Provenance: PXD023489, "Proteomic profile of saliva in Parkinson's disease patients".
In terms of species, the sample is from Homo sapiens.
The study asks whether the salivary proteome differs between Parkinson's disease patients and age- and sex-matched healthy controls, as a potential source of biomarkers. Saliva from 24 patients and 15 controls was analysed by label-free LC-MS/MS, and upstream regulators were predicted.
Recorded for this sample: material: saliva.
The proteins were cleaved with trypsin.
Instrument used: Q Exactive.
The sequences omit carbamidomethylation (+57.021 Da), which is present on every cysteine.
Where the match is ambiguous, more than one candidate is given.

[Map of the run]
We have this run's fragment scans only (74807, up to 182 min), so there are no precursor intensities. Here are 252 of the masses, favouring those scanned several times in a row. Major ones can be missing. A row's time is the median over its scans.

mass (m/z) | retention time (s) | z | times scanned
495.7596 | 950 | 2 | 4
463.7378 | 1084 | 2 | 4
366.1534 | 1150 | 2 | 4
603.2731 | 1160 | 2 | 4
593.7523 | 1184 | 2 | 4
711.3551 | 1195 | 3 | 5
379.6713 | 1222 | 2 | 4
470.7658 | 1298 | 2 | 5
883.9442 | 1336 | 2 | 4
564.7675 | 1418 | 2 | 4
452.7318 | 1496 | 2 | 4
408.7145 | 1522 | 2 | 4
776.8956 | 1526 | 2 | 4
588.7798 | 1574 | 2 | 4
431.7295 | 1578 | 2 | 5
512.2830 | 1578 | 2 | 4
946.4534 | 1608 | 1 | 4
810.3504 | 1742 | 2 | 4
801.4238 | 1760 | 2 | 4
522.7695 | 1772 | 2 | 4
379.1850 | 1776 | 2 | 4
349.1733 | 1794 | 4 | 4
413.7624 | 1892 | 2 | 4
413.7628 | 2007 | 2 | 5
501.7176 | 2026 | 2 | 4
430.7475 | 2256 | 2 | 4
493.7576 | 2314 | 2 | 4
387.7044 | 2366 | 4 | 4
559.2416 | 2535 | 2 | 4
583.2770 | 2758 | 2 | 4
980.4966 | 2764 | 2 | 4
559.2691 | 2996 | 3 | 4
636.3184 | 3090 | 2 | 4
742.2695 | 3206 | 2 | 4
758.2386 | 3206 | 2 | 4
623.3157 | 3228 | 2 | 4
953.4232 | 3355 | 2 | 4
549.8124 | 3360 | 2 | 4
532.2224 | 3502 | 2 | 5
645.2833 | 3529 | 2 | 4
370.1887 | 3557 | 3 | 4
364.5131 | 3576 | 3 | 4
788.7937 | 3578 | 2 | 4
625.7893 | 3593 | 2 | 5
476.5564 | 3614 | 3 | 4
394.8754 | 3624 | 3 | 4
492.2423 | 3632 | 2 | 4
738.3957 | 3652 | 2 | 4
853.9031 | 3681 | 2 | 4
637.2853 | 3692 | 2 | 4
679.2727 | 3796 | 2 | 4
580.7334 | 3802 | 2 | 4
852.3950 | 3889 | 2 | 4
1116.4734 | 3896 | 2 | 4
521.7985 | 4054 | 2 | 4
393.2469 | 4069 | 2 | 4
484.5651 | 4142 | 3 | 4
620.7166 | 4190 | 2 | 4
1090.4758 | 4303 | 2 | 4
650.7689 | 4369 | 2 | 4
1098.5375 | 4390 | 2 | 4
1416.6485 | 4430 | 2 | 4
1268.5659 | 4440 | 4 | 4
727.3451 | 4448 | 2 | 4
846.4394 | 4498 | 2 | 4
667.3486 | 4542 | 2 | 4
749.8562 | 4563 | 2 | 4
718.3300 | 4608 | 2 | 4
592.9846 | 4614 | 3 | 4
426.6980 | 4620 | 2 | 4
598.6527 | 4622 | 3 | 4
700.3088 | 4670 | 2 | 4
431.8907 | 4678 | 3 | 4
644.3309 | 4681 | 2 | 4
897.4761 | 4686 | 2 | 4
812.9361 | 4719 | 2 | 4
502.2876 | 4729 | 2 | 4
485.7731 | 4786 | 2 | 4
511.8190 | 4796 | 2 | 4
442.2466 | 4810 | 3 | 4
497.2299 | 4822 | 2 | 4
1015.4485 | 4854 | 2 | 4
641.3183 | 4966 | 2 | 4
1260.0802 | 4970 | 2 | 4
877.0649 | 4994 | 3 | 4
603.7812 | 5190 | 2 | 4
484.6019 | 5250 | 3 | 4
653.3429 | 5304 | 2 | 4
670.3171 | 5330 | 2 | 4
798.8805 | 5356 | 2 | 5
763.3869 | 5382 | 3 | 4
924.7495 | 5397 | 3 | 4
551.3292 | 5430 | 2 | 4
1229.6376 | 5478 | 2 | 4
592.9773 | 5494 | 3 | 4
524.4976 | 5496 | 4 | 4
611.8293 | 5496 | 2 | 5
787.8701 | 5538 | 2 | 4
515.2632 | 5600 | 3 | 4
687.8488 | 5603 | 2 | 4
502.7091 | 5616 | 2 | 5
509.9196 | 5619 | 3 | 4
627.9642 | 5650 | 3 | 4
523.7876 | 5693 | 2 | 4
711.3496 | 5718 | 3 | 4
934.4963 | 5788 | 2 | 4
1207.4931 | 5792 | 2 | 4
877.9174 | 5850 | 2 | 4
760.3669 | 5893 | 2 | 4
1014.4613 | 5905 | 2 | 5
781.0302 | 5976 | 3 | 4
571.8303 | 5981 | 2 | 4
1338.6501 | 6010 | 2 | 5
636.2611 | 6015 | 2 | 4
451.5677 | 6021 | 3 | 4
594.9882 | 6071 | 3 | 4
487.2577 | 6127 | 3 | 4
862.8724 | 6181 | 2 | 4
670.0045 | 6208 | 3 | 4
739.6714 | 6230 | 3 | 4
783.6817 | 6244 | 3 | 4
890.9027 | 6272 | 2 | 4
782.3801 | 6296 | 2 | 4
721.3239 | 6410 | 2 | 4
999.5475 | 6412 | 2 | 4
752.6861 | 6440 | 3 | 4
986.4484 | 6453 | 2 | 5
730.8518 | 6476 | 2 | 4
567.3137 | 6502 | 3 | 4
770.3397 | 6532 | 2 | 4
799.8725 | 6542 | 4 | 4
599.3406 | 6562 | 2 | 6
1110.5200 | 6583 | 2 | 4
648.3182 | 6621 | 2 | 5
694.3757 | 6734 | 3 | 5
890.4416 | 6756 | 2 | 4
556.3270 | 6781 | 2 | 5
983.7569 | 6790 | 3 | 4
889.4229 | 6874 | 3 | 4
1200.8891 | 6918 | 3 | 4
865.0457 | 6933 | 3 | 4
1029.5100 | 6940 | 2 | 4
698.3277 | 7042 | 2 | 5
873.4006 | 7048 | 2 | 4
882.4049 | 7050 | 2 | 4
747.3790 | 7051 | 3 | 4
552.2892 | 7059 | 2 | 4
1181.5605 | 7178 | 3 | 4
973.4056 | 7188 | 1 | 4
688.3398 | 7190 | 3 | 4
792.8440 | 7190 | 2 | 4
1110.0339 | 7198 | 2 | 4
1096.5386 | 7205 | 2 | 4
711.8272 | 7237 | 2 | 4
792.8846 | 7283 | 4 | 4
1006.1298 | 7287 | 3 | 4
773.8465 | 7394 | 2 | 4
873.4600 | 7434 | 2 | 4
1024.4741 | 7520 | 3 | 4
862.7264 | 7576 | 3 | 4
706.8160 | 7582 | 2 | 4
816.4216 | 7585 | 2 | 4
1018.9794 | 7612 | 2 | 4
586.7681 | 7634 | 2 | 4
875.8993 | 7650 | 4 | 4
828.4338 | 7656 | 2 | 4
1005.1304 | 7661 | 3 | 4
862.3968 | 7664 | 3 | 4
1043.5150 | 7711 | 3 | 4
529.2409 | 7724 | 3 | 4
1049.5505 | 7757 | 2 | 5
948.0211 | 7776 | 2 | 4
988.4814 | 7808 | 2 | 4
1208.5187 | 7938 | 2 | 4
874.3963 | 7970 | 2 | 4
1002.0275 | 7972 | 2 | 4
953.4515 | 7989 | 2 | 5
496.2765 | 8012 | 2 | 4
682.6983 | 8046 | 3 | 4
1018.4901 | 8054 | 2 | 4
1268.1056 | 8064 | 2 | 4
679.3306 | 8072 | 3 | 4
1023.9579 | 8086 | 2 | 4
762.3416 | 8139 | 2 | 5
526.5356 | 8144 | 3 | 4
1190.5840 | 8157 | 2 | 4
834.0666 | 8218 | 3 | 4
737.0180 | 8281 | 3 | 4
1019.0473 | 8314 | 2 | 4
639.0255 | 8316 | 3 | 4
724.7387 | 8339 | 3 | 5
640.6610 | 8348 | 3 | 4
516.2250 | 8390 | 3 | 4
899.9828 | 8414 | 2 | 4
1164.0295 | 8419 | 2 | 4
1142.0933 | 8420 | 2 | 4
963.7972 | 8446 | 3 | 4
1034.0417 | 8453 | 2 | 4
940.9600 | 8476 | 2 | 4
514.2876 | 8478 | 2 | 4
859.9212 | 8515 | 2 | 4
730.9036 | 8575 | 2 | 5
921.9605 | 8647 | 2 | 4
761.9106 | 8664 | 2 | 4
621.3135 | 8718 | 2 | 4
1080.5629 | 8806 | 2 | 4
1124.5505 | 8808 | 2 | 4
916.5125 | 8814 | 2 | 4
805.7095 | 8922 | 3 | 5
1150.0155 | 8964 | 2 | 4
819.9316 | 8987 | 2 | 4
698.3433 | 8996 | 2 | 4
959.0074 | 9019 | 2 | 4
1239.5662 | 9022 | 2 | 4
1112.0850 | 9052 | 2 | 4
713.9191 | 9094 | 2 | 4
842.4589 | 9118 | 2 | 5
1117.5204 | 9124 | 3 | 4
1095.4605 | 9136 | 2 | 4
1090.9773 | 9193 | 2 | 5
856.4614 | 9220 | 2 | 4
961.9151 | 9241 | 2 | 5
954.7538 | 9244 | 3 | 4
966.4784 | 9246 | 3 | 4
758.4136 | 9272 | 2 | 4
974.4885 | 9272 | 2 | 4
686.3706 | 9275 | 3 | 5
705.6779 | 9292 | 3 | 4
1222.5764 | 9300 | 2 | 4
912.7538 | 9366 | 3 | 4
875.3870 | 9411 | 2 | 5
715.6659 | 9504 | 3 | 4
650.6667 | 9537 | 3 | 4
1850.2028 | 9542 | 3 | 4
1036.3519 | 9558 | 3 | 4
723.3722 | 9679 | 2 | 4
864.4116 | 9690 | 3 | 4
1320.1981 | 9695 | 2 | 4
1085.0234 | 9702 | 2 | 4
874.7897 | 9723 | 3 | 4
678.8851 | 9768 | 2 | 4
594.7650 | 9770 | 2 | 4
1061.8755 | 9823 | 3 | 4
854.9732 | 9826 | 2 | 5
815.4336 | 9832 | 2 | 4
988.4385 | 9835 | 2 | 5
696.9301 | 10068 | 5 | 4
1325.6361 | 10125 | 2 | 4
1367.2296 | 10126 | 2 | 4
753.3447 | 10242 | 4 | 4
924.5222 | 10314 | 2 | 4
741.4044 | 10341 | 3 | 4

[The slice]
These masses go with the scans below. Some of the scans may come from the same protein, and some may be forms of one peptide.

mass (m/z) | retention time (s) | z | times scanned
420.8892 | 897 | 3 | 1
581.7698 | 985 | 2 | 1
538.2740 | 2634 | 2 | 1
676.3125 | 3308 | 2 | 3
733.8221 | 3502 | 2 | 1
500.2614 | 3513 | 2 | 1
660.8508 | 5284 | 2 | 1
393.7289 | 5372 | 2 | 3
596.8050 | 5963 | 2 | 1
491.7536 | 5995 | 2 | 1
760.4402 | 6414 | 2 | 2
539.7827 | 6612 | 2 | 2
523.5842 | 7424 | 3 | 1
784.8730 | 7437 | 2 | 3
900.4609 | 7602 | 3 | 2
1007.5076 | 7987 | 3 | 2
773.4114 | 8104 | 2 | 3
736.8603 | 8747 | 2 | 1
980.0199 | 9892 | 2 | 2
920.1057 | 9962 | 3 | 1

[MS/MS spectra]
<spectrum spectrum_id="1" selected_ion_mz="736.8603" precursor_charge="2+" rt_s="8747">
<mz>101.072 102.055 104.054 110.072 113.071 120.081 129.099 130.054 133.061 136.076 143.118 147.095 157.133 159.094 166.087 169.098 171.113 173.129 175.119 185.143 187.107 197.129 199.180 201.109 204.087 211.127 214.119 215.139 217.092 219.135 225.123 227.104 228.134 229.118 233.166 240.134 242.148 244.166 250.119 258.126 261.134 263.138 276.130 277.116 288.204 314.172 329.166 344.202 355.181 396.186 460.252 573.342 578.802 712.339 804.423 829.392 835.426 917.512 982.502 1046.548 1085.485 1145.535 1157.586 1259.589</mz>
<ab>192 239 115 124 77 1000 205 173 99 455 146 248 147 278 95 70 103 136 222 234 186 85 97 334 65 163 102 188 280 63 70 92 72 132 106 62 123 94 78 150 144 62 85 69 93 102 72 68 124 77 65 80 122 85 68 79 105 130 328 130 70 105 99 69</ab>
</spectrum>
Fragment matches:
mz,ion
120.081,immonium F
136.076,immonium Y
982.502,y8
102.055,immonium E
175.119,y1
835.426,y7
214.119,b3
573.342,y5
460.252,y4
Likeliest peptide: GGVNYFFDIEVGR
Estimated probability: 80%
Competing matches: something else (20%)

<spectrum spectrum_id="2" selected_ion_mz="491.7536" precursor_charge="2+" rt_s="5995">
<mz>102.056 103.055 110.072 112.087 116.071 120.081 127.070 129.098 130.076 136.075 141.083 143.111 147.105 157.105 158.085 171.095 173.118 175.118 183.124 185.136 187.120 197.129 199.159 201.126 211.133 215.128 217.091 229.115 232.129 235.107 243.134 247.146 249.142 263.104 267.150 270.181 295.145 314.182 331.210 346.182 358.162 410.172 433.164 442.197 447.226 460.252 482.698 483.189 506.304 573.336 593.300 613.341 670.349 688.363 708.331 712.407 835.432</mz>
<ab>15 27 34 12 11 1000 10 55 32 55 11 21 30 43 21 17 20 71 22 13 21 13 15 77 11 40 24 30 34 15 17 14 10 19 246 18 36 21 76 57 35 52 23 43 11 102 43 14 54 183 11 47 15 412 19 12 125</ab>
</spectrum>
Fragment matches:
mz,ion
120.081,immonium F
688.363,y6
267.150,a2
573.336,y5
835.432,y7
460.252,y4
331.210,y3
175.118,y1
410.172,b3
295.145,b2
358.162,int(DIE)
314.182,y3-NH3
263.104,int(FD)
243.134,int(IE)
670.349,y6-H2O
235.107,int(FD-CO)
102.056,immonium E
112.087,immonium R-NH3
Likeliest peptide: FFDIEVGR
Estimated probability: 99%
Competing matches: none in contention

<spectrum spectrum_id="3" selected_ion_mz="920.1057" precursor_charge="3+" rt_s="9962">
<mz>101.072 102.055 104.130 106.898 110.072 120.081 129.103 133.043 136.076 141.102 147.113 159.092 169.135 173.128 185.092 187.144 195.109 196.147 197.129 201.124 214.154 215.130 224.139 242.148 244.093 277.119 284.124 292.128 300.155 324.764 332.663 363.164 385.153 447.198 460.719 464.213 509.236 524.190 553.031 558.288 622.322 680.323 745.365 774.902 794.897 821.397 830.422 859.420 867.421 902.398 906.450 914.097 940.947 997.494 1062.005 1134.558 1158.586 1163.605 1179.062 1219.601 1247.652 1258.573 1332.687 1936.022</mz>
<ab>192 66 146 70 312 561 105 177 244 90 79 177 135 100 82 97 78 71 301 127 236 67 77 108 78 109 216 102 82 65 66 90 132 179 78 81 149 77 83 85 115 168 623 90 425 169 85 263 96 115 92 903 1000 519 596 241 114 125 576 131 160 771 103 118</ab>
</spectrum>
Fragment matches:
mz,ion
940.947,y15++
914.097,parent-H2O+++
745.365,y12++
1062.005,y17++
1179.062,y19++
120.081,immonium F
997.494,y16++
794.897,y13++
197.129,int(VP)
859.420,y14++
136.076,immonium Y
214.154,a2
101.072,a1
159.092,immonium W
133.043,immonium C(cam)
169.135,int(VP-CO)
385.153,b3-NH3
201.124,int(SL)
277.119,int(FE)
242.148,b2
173.128,int(SL-CO)
224.139,b2-H2O
102.055,immonium E
Likeliest peptide: QLCSFEIYEVPWEDRMSLVNSR
Estimated probability: 90%
Competing matches: none in contention

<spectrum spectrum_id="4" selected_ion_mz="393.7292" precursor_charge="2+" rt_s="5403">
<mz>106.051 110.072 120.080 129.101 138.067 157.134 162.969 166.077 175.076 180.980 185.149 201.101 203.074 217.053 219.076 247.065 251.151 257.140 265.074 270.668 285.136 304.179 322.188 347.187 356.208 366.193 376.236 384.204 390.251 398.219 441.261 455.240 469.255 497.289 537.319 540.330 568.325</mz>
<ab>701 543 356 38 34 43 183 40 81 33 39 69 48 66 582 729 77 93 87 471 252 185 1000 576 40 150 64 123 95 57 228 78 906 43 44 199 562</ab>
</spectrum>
Fragment matches:
mz,ion
322.188,b3
469.255,b4
106.051,y1
568.325,b5
110.072,immonium H
120.080,immonium F
285.136,int(HF)
441.261,a4
540.330,a5
304.179,b3-H2O
384.204,int(HFV)
257.140,int(HF-CO)
251.151,int(LH)
398.219,int(LHF)
157.134,a2
497.289,int(LHFV)
Likeliest peptide: ALHFVIS
Estimated probability: 85%
Competing matches: something else (15%)

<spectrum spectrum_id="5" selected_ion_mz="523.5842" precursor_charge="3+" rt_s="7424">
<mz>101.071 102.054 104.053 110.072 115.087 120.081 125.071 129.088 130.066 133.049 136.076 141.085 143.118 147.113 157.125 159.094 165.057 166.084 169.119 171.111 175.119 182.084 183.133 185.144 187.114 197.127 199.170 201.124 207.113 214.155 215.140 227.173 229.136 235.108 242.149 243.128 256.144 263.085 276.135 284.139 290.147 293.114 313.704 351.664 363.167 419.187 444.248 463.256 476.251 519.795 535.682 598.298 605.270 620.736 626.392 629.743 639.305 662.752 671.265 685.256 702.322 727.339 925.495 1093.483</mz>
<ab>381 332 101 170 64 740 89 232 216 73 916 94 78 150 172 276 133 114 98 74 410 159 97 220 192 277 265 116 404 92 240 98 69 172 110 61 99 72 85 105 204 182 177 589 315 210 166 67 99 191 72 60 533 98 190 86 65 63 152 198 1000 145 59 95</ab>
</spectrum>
Fragment matches:
mz,ion
702.322,y5
136.076,immonium Y
120.081,immonium F
351.664,y5++
605.270,y4
175.119,y1
207.113,a2
101.071,immonium Q
102.054,immonium E
363.167,b3
159.094,immonium W
419.187,y3
290.147,y2
293.114,int(YE)
235.108,b2
242.149,int(QI)
284.139,int(PW)
476.251,b4
256.144,int(PW-CO)
214.155,int(QI-CO)
276.135,int(FQ)
Likeliest peptide: SFQIYEVPWEDR
Estimated probability: 99%
Competing matches: none in contention

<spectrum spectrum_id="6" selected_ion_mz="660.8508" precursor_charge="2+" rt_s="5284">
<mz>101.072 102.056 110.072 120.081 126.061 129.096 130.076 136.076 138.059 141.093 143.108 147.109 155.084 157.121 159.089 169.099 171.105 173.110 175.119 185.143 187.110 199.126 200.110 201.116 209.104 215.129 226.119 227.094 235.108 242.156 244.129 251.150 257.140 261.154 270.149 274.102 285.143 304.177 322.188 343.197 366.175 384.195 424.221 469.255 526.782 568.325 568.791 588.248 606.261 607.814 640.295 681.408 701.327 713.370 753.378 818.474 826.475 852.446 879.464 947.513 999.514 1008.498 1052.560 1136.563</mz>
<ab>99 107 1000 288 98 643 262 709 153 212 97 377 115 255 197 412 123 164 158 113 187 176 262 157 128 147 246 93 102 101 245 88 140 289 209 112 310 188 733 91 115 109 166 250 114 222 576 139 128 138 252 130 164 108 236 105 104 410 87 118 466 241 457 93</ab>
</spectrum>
Relative to scan 4, the neutral mass is about 534.24 Da heavier. The peaks in common include scan 4's b3, b4 and b5. Moved by the same mass: scan 4's y1 to 640.295 (y5 here).
Fragment matches:
mz,ion
110.072,immonium H
322.188,b3
136.076,immonium Y
568.791,y9++
999.514,y8
852.446,y7
261.154,y2
120.081,immonium F
640.295,y5
469.255,b4
244.129,y2-NH3
753.378,y6
568.325,b5
304.177,b3-H2O
424.221,y3
681.408,b6
102.056,immonium E
251.150,int(LH)
Likeliest peptide: ALHFVISEYNK
Estimated probability: 99%
Competing matches: none in contention

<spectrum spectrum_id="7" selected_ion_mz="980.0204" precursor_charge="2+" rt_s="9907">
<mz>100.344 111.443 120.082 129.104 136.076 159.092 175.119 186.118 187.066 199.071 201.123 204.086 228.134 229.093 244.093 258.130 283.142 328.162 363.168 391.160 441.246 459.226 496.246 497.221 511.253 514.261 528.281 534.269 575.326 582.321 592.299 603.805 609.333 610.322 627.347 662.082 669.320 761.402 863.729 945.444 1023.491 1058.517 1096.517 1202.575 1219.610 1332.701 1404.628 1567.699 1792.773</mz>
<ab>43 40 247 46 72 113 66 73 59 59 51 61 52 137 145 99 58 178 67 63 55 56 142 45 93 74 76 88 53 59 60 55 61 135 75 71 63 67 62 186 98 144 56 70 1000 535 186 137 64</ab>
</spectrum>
Fragment matches:
mz,ion
1219.610,y10
1332.701,y11
120.082,immonium F
328.162,int(VNN)
229.093,int(NN)
610.322,y10++
1023.491,y8
511.253,b5-NH3
534.269,y4
528.281,b5
627.347,b6
1202.575,y10-NH3
761.402,y6
609.333,b6-H2O
459.226,int(PVFD)
441.246,int(NNVL)
228.134,int(NL)
201.123,b2
129.104,y1-H2O
Likeliest peptide: ISVNNVLPVFDNLMQQK
Estimated probability: 90%
Competing matches: none in contention

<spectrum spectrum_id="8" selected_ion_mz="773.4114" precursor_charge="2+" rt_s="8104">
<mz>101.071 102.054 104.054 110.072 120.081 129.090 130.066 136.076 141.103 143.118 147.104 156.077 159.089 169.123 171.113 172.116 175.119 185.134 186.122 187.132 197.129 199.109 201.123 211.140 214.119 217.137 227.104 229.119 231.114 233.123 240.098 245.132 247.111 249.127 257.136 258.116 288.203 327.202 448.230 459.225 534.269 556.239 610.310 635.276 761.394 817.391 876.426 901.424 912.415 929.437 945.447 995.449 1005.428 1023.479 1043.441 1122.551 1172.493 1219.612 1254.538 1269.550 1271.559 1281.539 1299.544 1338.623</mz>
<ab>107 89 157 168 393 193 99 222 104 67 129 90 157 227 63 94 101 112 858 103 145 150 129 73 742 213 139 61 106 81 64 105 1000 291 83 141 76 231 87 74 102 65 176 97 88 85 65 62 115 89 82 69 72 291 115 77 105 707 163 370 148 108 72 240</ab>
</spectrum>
Against scan 7, this peptide measures about 413.22 Da lighter. Shared peaks include that scan's y4, y6, y8, y10 and y10++.
Fragment matches:
mz,ion
186.122,a2
214.119,b2
1219.612,y10
120.081,immonium F
1023.479,y8
327.202,b3
610.310,y10++
104.054,immonium M
101.071,immonium Q
534.269,y4
761.394,y6
1122.551,y9
459.225,int(PVFD)
876.426,y7
Likeliest peptide: NVLPVFDNLMQQK
Estimated probability: 99%
Competing matches: none in contention

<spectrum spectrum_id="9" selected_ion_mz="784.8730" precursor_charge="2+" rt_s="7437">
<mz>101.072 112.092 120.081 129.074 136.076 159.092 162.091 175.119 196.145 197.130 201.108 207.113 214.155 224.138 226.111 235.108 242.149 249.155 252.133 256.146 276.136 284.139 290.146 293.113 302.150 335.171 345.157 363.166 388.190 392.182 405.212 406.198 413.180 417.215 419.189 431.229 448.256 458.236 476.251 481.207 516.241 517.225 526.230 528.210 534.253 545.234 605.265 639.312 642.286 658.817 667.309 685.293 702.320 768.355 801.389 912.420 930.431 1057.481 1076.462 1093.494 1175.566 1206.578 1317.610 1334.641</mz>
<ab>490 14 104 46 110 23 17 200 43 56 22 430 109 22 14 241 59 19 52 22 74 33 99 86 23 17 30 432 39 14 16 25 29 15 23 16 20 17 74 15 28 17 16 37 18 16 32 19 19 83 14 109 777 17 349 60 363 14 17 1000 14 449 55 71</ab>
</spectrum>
Same neutral mass as scan 5, at another charge and at about the same time. The peaks in common include that scan's b2, b3, b4, y1, y2, y3, y4 and y5.
Fragment matches:
mz,ion
1093.494,y8
702.320,y5
101.072,immonium Q
1206.578,y9
363.166,b3
207.113,a2
930.431,y7
801.389,y6
235.108,b2
175.119,y1
136.076,immonium Y
214.155,int(QI-CO)
685.293,y5-NH3
120.081,immonium F
290.146,y2
293.113,int(YE)
658.817,y10-H2O++
276.136,int(FQ)
476.251,b4
1334.641,y10
912.420,y7-H2O
242.149,int(QI)
197.130,int(VP)
1317.610,y10-NH3
528.210,int(PWED)
284.139,int(PW)
605.265,y4
345.157,b3-H2O
413.180,int(PWE)
406.198,int(IYE)
159.092,immonium W
419.189,y3
256.146,int(PW-CO)
448.256,a4
639.312,b5
534.253,int(QIYE)
768.355,b6
335.171,a3
458.236,b4-H2O
1076.462,y8-NH3
405.212,int(QIY)
392.182,int(YEV)
Likeliest peptide: SFQIYEVPWEDR
Estimated probability: 99%
Competing matches: none in contention

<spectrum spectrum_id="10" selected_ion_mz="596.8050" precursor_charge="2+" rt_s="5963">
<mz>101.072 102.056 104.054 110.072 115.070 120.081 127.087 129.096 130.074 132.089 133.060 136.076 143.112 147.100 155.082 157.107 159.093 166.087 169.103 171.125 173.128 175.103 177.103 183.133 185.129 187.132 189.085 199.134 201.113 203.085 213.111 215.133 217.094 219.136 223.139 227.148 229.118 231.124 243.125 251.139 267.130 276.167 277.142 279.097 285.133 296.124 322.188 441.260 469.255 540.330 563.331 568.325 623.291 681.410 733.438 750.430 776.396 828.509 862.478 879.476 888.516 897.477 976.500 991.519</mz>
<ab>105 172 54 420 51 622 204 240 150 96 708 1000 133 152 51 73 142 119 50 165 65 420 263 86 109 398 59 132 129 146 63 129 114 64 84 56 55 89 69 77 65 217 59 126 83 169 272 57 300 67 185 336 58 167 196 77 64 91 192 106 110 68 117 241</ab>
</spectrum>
Relative to scan 6, this peptide measures about 128.09 Da lighter. Recurring here: scan 6's b3, b4, b5 and b6. Shifted by that mass: scan 6's y2 to 133.060 (y1 here), y3 to 296.124 (y2 here).
Fragment matches:
mz,ion
136.076,immonium Y
133.060,y1
120.081,immonium F
110.072,immonium H
568.325,b5
469.255,b4
322.188,b3
102.056,immonium E
296.124,y2
681.410,b6
279.097,y2-NH3
185.129,b2
879.476,b8-H2O
285.133,int(HF)
750.430,b7-H2O
897.477,b8
540.330,a5
441.260,a4
Likeliest peptide: ALHFVISEYN
Estimated probability: 99%
Competing matches: none in contention

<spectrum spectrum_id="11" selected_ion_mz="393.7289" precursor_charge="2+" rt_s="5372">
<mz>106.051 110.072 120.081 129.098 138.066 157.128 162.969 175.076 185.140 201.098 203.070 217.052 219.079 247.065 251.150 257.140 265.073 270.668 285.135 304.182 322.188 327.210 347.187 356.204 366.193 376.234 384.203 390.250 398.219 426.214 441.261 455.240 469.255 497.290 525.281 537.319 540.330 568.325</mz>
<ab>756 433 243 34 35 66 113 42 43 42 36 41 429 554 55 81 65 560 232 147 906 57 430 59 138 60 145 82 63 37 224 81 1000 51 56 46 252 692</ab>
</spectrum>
The same precursor as scan 4. Recurring here: that scan's b3, b4, b5 and y1.
Fragment matches:
mz,ion
469.255,b4
322.188,b3
106.051,y1
568.325,b5
110.072,immonium H
540.330,a5
120.081,immonium F
285.135,int(HF)
441.261,a4
304.182,b3-H2O
384.203,int(HFV)
257.140,int(HF-CO)
398.219,int(LHF)
251.150,int(LH)
497.290,int(LHFV)
Likeliest peptide: ALHFVIS
Estimated probability: 85%
Competing matches: something else (15%)

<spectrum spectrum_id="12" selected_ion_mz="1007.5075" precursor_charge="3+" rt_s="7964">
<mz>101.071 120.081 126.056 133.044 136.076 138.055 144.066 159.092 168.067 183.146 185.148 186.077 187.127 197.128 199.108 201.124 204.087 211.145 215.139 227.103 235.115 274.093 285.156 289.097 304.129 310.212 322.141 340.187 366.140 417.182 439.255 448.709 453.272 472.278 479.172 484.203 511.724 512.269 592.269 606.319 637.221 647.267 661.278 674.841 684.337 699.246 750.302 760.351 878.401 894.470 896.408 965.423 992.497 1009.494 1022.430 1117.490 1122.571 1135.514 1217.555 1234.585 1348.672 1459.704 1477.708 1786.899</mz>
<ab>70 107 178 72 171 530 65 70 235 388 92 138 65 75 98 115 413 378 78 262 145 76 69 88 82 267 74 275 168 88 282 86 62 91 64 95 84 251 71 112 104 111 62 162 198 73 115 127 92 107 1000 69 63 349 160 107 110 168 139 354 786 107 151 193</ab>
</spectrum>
Fragment matches:
mz,ion
896.408,y8
1348.672,y12
211.145,int(PI)
1234.585,b11
1009.494,y9
439.255,int(PIVE)
340.187,int(PEI)
310.212,int(IVP)
227.103,int(EP)
684.337,y6
1786.899,y16
136.076,immonium Y
1135.514,b10
674.841,y12++
1022.430,b9
1477.708,y13
1217.555,b11-NH3
201.124,int(SI)
1122.571,y10
1459.704,y13-H2O
1117.490,b10-H2O
637.221,int(PDGDHD)
199.108,int(EP-CO)
878.401,y8-H2O
289.097,int(CQ)
448.709,y8++
304.129,b3-H2O
197.128,int(VP)
322.141,b3
133.044,immonium C(cam)
101.071,immonium Q
285.156,int(NGI)
965.423,b8
453.272,int(PEIL)
Likeliest peptide: YASICQQNGIVPIVEPEILPDGDHDLK
Estimated probability: 90%
Competing matches: none in contention

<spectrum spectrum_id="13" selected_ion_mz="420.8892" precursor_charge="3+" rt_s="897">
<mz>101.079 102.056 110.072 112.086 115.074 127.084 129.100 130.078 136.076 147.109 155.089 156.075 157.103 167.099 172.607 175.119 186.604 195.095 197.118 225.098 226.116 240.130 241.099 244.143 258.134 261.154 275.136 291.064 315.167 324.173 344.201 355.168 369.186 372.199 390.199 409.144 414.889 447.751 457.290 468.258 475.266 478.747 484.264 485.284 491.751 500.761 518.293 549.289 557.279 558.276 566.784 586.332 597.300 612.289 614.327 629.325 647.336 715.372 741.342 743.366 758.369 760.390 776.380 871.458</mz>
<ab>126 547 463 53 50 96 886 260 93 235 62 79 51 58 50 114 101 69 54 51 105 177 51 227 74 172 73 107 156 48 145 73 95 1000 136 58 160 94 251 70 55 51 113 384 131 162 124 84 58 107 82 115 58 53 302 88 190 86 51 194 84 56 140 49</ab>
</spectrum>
Fragment matches:
mz,ion
372.199,b4
102.056,immonium E
485.284,b5
614.327,b6
457.290,a5
743.366,b7
647.336,y5
261.154,y2
500.761,b9++
414.889,parent-H2O+++
315.167,y5-H2O++
776.380,y6
390.199,y3
491.751,b9-H2O++
518.293,y4
586.332,a6
186.604,b4++
629.325,y5-H2O
715.372,a7
758.369,y6-H2O
355.168,b4-NH3
468.258,b5-NH3
597.300,b6-NH3
112.086,immonium R-NH3
871.458,b8
324.173,y5++
Likeliest peptide: RGSALEEKENK
Estimated probability: 99%
Competing matches: none in contention

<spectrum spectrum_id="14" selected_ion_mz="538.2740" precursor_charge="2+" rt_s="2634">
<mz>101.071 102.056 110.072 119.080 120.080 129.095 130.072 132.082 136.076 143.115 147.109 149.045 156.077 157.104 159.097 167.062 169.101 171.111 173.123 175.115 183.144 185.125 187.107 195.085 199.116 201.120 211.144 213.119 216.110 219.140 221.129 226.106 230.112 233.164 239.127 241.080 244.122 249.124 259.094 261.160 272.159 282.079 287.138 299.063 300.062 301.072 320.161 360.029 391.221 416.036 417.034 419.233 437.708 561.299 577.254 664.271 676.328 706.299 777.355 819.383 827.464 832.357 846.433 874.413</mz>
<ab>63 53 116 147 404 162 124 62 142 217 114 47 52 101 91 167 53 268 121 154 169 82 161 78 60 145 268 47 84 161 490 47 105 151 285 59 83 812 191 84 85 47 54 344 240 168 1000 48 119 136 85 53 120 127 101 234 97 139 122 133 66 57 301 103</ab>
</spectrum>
Fragment matches:
mz,ion
846.433,y8
561.299,y5
230.112,b2
676.328,y6
101.071,immonium Q
287.138,b3
102.056,immonium E
Likeliest peptide: TQGLDGLSER
Estimated probability: 65%
Competing matches: something else (35%)

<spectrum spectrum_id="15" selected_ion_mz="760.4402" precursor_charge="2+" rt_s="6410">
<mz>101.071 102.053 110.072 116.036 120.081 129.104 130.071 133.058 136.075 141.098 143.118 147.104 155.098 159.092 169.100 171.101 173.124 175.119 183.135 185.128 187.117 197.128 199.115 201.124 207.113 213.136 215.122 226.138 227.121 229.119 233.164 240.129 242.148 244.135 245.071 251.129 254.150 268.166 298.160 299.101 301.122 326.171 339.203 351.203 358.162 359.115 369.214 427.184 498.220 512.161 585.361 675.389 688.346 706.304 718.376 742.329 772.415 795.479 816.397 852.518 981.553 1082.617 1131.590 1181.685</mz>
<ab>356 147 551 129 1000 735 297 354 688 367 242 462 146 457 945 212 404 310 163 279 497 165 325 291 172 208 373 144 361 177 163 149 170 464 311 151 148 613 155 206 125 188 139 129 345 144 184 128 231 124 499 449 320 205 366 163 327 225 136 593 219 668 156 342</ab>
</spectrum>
Fragment matches:
mz,ion
129.104,y1-H2O
1082.617,y10
268.166,b3
852.518,y8
585.361,y5
675.389,y13++
1181.685,y11
143.118,a2
981.553,y9
339.203,b4
Likeliest peptide: AVPAVTEGPIPEVLK
Estimated probability: 99%
Competing matches: none in contention

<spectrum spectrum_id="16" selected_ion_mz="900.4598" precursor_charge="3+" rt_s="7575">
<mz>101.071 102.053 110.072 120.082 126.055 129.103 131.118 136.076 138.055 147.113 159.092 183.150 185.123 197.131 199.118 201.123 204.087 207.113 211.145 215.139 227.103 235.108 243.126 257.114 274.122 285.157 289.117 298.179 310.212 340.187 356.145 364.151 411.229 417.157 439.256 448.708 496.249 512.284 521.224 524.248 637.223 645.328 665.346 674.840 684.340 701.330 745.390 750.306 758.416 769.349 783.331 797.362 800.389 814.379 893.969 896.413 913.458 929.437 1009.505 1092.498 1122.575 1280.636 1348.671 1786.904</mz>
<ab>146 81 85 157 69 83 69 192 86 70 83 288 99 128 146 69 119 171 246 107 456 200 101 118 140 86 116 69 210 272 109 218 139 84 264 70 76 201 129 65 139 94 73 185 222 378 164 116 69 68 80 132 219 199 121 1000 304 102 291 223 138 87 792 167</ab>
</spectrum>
Compared with scan 12, the neutral mass is about 321.14 Da lighter. Shared peaks include that scan's y6, y8, y8++, y9, y10, y12, y12++ and y16. Shifted by that mass: that scan's b10 to 814.379 (b7 here), b11 to 913.458 (b8 here).
Fragment matches:
mz,ion
896.413,y8
1348.671,y12
913.458,b8
1009.505,y9
340.187,int(PEI)
439.256,int(PIVE)
684.340,y6
310.212,int(IVP)
512.284,y4
814.379,b7
674.840,y12++
1786.904,y16
101.071,immonium Q
274.122,b2
637.223,int(PDGDHD)
1122.575,y10
797.362,b7-NH3
893.969,y16++
356.145,int(EPE)
285.157,int(NGI)
110.072,immonium H
417.157,int(CQQ)
129.103,y1-H2O
496.249,y9-H2O++
665.346,int(PIVEPE)
147.113,y1
448.708,y8++
Likeliest peptide: ICQQNGIVPIVEPEILPDGDHDLK
Estimated probability: 90%
Competing matches: none in contention

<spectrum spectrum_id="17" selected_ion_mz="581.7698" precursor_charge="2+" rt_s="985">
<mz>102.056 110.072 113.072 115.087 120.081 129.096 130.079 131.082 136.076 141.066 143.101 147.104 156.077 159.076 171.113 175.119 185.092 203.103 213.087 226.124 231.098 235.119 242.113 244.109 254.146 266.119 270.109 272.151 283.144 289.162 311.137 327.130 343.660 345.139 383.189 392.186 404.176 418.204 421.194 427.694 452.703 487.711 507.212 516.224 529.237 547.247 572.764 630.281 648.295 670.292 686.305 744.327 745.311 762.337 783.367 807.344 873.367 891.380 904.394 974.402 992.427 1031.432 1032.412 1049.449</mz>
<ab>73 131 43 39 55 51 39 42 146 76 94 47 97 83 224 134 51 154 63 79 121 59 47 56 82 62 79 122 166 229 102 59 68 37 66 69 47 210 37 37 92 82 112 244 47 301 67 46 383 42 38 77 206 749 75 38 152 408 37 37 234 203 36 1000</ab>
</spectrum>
Fragment matches:
mz,ion
1049.449,y9
762.337,y6
891.380,y7
648.295,y5
547.247,y4
516.224,y9-H2O++
992.427,y8
289.162,y2
171.113,b2
418.204,y3
745.311,y6-NH3
1031.432,y9-H2O
203.103,int(TE-CO)
873.367,y7-H2O
175.119,y1
231.098,int(TE)
159.076,int(GT)
487.711,y8-H2O++
744.327,y6-H2O
141.066,int(GT-H2O)
102.056,immonium E
572.764,parent-H2O++
383.189,b4-H2O
213.087,int(TE-H2O)
327.130,int(TEN-H2O)
529.237,y4-H2O
630.281,y5-H2O
131.082,int(GT-CO)
345.139,int(TEN)
Likeliest peptide: IGTENTEENR
Estimated probability: 99%
Competing matches: none in contention

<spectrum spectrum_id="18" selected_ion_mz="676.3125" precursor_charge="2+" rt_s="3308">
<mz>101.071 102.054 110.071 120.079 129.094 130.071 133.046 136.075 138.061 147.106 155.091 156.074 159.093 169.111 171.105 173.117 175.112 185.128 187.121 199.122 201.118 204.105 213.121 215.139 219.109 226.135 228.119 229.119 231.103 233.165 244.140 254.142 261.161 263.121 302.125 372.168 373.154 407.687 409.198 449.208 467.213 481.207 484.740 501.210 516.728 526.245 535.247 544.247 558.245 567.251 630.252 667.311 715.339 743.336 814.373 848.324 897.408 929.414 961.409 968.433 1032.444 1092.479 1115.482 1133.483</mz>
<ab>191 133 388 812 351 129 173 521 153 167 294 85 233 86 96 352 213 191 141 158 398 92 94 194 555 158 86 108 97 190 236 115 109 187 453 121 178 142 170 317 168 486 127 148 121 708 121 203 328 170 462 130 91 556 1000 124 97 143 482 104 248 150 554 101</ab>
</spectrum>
Fragment matches:
mz,ion
814.373,b7
120.079,immonium F
743.336,b6
1115.482,b10-H2O
481.207,b8++
961.409,b8
630.252,b5
110.071,immonium H
558.245,b10-H2O++
1032.444,b9
185.128,int(IA)
567.251,b10++
501.210,b4
407.687,b7++
102.054,y1-H2O
667.311,parent-H2O++
516.728,b9++
372.168,b3
1133.483,b10
897.408,b8-CH4SO
715.339,a6
Likeliest peptide: FSHEEIAM[+15.9949]ATVT
Estimated probability: 99%
Competing matches: none in contention

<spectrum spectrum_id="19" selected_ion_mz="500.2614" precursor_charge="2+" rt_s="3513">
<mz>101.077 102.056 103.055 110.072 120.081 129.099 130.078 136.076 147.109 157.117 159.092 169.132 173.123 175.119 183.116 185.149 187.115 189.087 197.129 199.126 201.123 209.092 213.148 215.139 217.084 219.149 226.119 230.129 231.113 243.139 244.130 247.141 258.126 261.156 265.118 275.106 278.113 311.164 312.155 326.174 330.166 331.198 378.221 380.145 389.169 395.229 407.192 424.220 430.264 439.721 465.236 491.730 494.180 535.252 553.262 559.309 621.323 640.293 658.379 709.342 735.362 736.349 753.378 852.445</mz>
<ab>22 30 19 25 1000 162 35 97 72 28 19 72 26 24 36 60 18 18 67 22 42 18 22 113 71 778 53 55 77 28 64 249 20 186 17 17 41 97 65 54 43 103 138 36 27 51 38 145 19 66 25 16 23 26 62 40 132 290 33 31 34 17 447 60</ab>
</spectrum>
Relative to scan 6, this peptide measures about 321.18 Da lighter. The peaks in common include that scan's y2, y3, y5, y6 and y7. Moved by the same mass: scan 6's b5 to 247.141 (b2 here).
Fragment matches:
mz,ion
120.081,immonium F
219.149,a2
753.378,y6
640.293,y5
247.141,b2
261.156,y2
424.220,y3
136.076,immonium Y
217.084,int(SE)
312.155,int(ISE-H2O)
244.130,y2-NH3
553.262,y4
852.445,y7
330.166,int(ISE)
201.123,int(IS)
278.113,int(YN)
407.192,y3-NH3
380.145,int(SEY)
735.362,y6-H2O
102.056,immonium E
535.252,y4-H2O
189.087,int(SE-CO)
736.349,y6-NH3
Likeliest peptide: FVISEYNK
Estimated probability: 99%
Competing matches: none in contention

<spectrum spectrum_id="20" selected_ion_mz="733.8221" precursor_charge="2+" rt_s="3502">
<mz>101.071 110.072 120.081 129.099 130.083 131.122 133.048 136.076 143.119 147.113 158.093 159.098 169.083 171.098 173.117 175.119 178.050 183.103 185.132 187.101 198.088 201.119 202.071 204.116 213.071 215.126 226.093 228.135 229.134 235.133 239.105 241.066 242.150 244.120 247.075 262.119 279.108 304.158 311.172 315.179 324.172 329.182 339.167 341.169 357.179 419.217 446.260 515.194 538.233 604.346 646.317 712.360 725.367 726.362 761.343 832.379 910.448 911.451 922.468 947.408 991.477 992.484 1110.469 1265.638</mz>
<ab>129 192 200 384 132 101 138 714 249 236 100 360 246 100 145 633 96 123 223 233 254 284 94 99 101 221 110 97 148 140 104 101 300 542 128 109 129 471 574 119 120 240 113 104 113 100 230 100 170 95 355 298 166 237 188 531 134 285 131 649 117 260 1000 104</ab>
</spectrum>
Fragment matches:
mz,ion
1110.469,y9
136.076,immonium Y
947.408,y8
175.119,y1
832.379,y7
304.158,y2
646.317,y5
329.182,a4
761.343,y6
339.167,b4-H2O
357.179,b4
158.093,y1-NH3
228.135,int(GGI)
Likeliest peptide: EGGIYDADLNDER
Estimated probability: 99%
Competing matches: none in contention

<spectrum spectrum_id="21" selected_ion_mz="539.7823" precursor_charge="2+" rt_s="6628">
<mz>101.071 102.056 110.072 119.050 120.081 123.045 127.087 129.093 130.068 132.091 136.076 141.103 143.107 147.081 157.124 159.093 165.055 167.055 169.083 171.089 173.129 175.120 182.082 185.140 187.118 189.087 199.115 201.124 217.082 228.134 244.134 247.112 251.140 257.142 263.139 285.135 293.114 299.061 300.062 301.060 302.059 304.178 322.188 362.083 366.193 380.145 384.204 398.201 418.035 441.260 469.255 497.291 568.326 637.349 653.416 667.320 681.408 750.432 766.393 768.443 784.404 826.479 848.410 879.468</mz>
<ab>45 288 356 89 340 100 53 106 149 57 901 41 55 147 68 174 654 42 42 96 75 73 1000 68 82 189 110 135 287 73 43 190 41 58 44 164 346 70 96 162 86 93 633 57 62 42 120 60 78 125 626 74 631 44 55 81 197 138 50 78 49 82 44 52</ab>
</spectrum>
Relative to scan 10, the neutral mass is about 114.05 Da lighter. The peaks in common include that scan's b3, b4, b5 and b6. Moved by the same mass: scan 10's y2 to 182.082 (y1 here).
Fragment matches:
mz,ion
182.082,y1
136.076,immonium Y
322.188,b3
568.326,b5
469.255,b4
110.072,immonium H
293.114,y2-H2O
120.081,immonium F
102.056,immonium E
217.082,int(SE)
681.408,b6
189.087,int(SE-CO)
285.135,int(HF)
750.432,b7-H2O
201.124,int(IS)
441.260,a4
384.204,int(HFV)
304.178,b3-H2O
768.443,b7
173.129,int(IS-CO)
497.291,int(LHFV)
257.142,int(HF-CO)
653.416,a6
879.468,b8-H2O
380.145,y3-H2O
Likeliest peptide: ALHFVISEY
Estimated probability: 99%
Competing matches: none in contention

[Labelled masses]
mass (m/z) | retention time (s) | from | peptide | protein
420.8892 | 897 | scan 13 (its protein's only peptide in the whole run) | RGSALEEKENK | TNFSF13B (rests on one peptide)
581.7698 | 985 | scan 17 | IGTENTEENR | ALDOA
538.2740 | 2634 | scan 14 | TQGLDGLSER (uncertain) | ALDOA (or a close relative), if the peptide is right
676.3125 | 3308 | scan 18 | FSHEEIAM[+15.9949]ATVT | ALDOA
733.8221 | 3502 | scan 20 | EGGIYDADLNDER | CST2
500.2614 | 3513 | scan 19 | FVISEYNK | CST2
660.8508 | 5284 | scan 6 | ALHFVISEYNK | CST2
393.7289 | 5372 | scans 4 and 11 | ALHFVIS | CST2
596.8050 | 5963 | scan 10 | ALHFVISEYN | CST2
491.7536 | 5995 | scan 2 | FFDIEVGR | CST2
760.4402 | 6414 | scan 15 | AVPAVTEGPIPEVLK | CTSD
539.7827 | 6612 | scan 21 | ALHFVISEY | CST2
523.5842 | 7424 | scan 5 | SFQIYEVPWEDR | CST2
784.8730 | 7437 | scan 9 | SFQIYEVPWEDR | CST2
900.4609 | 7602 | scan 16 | ICQQNGIVPIVEPEILPDGDHDLK | ALDOA (or a close relative)
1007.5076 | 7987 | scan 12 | YASICQQNGIVPIVEPEILPDGDHDLK | ALDOA (or a close relative)
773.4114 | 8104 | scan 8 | NVLPVFDNLMQQK | CTSD
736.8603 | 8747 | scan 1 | GGVNYFFDIEVGR (uncertain) | CST2, if the peptide is right
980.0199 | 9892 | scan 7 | ISVNNVLPVFDNLMQQK | CTSD
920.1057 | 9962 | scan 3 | QLCSFEIYEVPWEDRMSLVNSR | CST4

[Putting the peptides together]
- Scans 2, 4, 5, 6, 9, 10, 11, 19, 20 and 21: 8 peptides of Cystatin-SA (CST2, P09228). These scans cover residues 31-43, 47-57, 84-91 and 119-130 of its 141 residues. Scan 1 may belong here too.
- Scans 7, 8 and 15: 3 peptides of Cathepsin D (CTSD, P07339). These scans cover residues 58-72 and 206-222 of its 412 residues.
- Scans 12, 16, 17 and 18: 4 peptides of Fructose-bisphosphate aldolase A (ALDOA, P04075). These scans cover residues 47-56, 174-200 and 244-255 of its 364 residues. 2 of the peptides could also come from a close relative. Scan 14 may belong here too.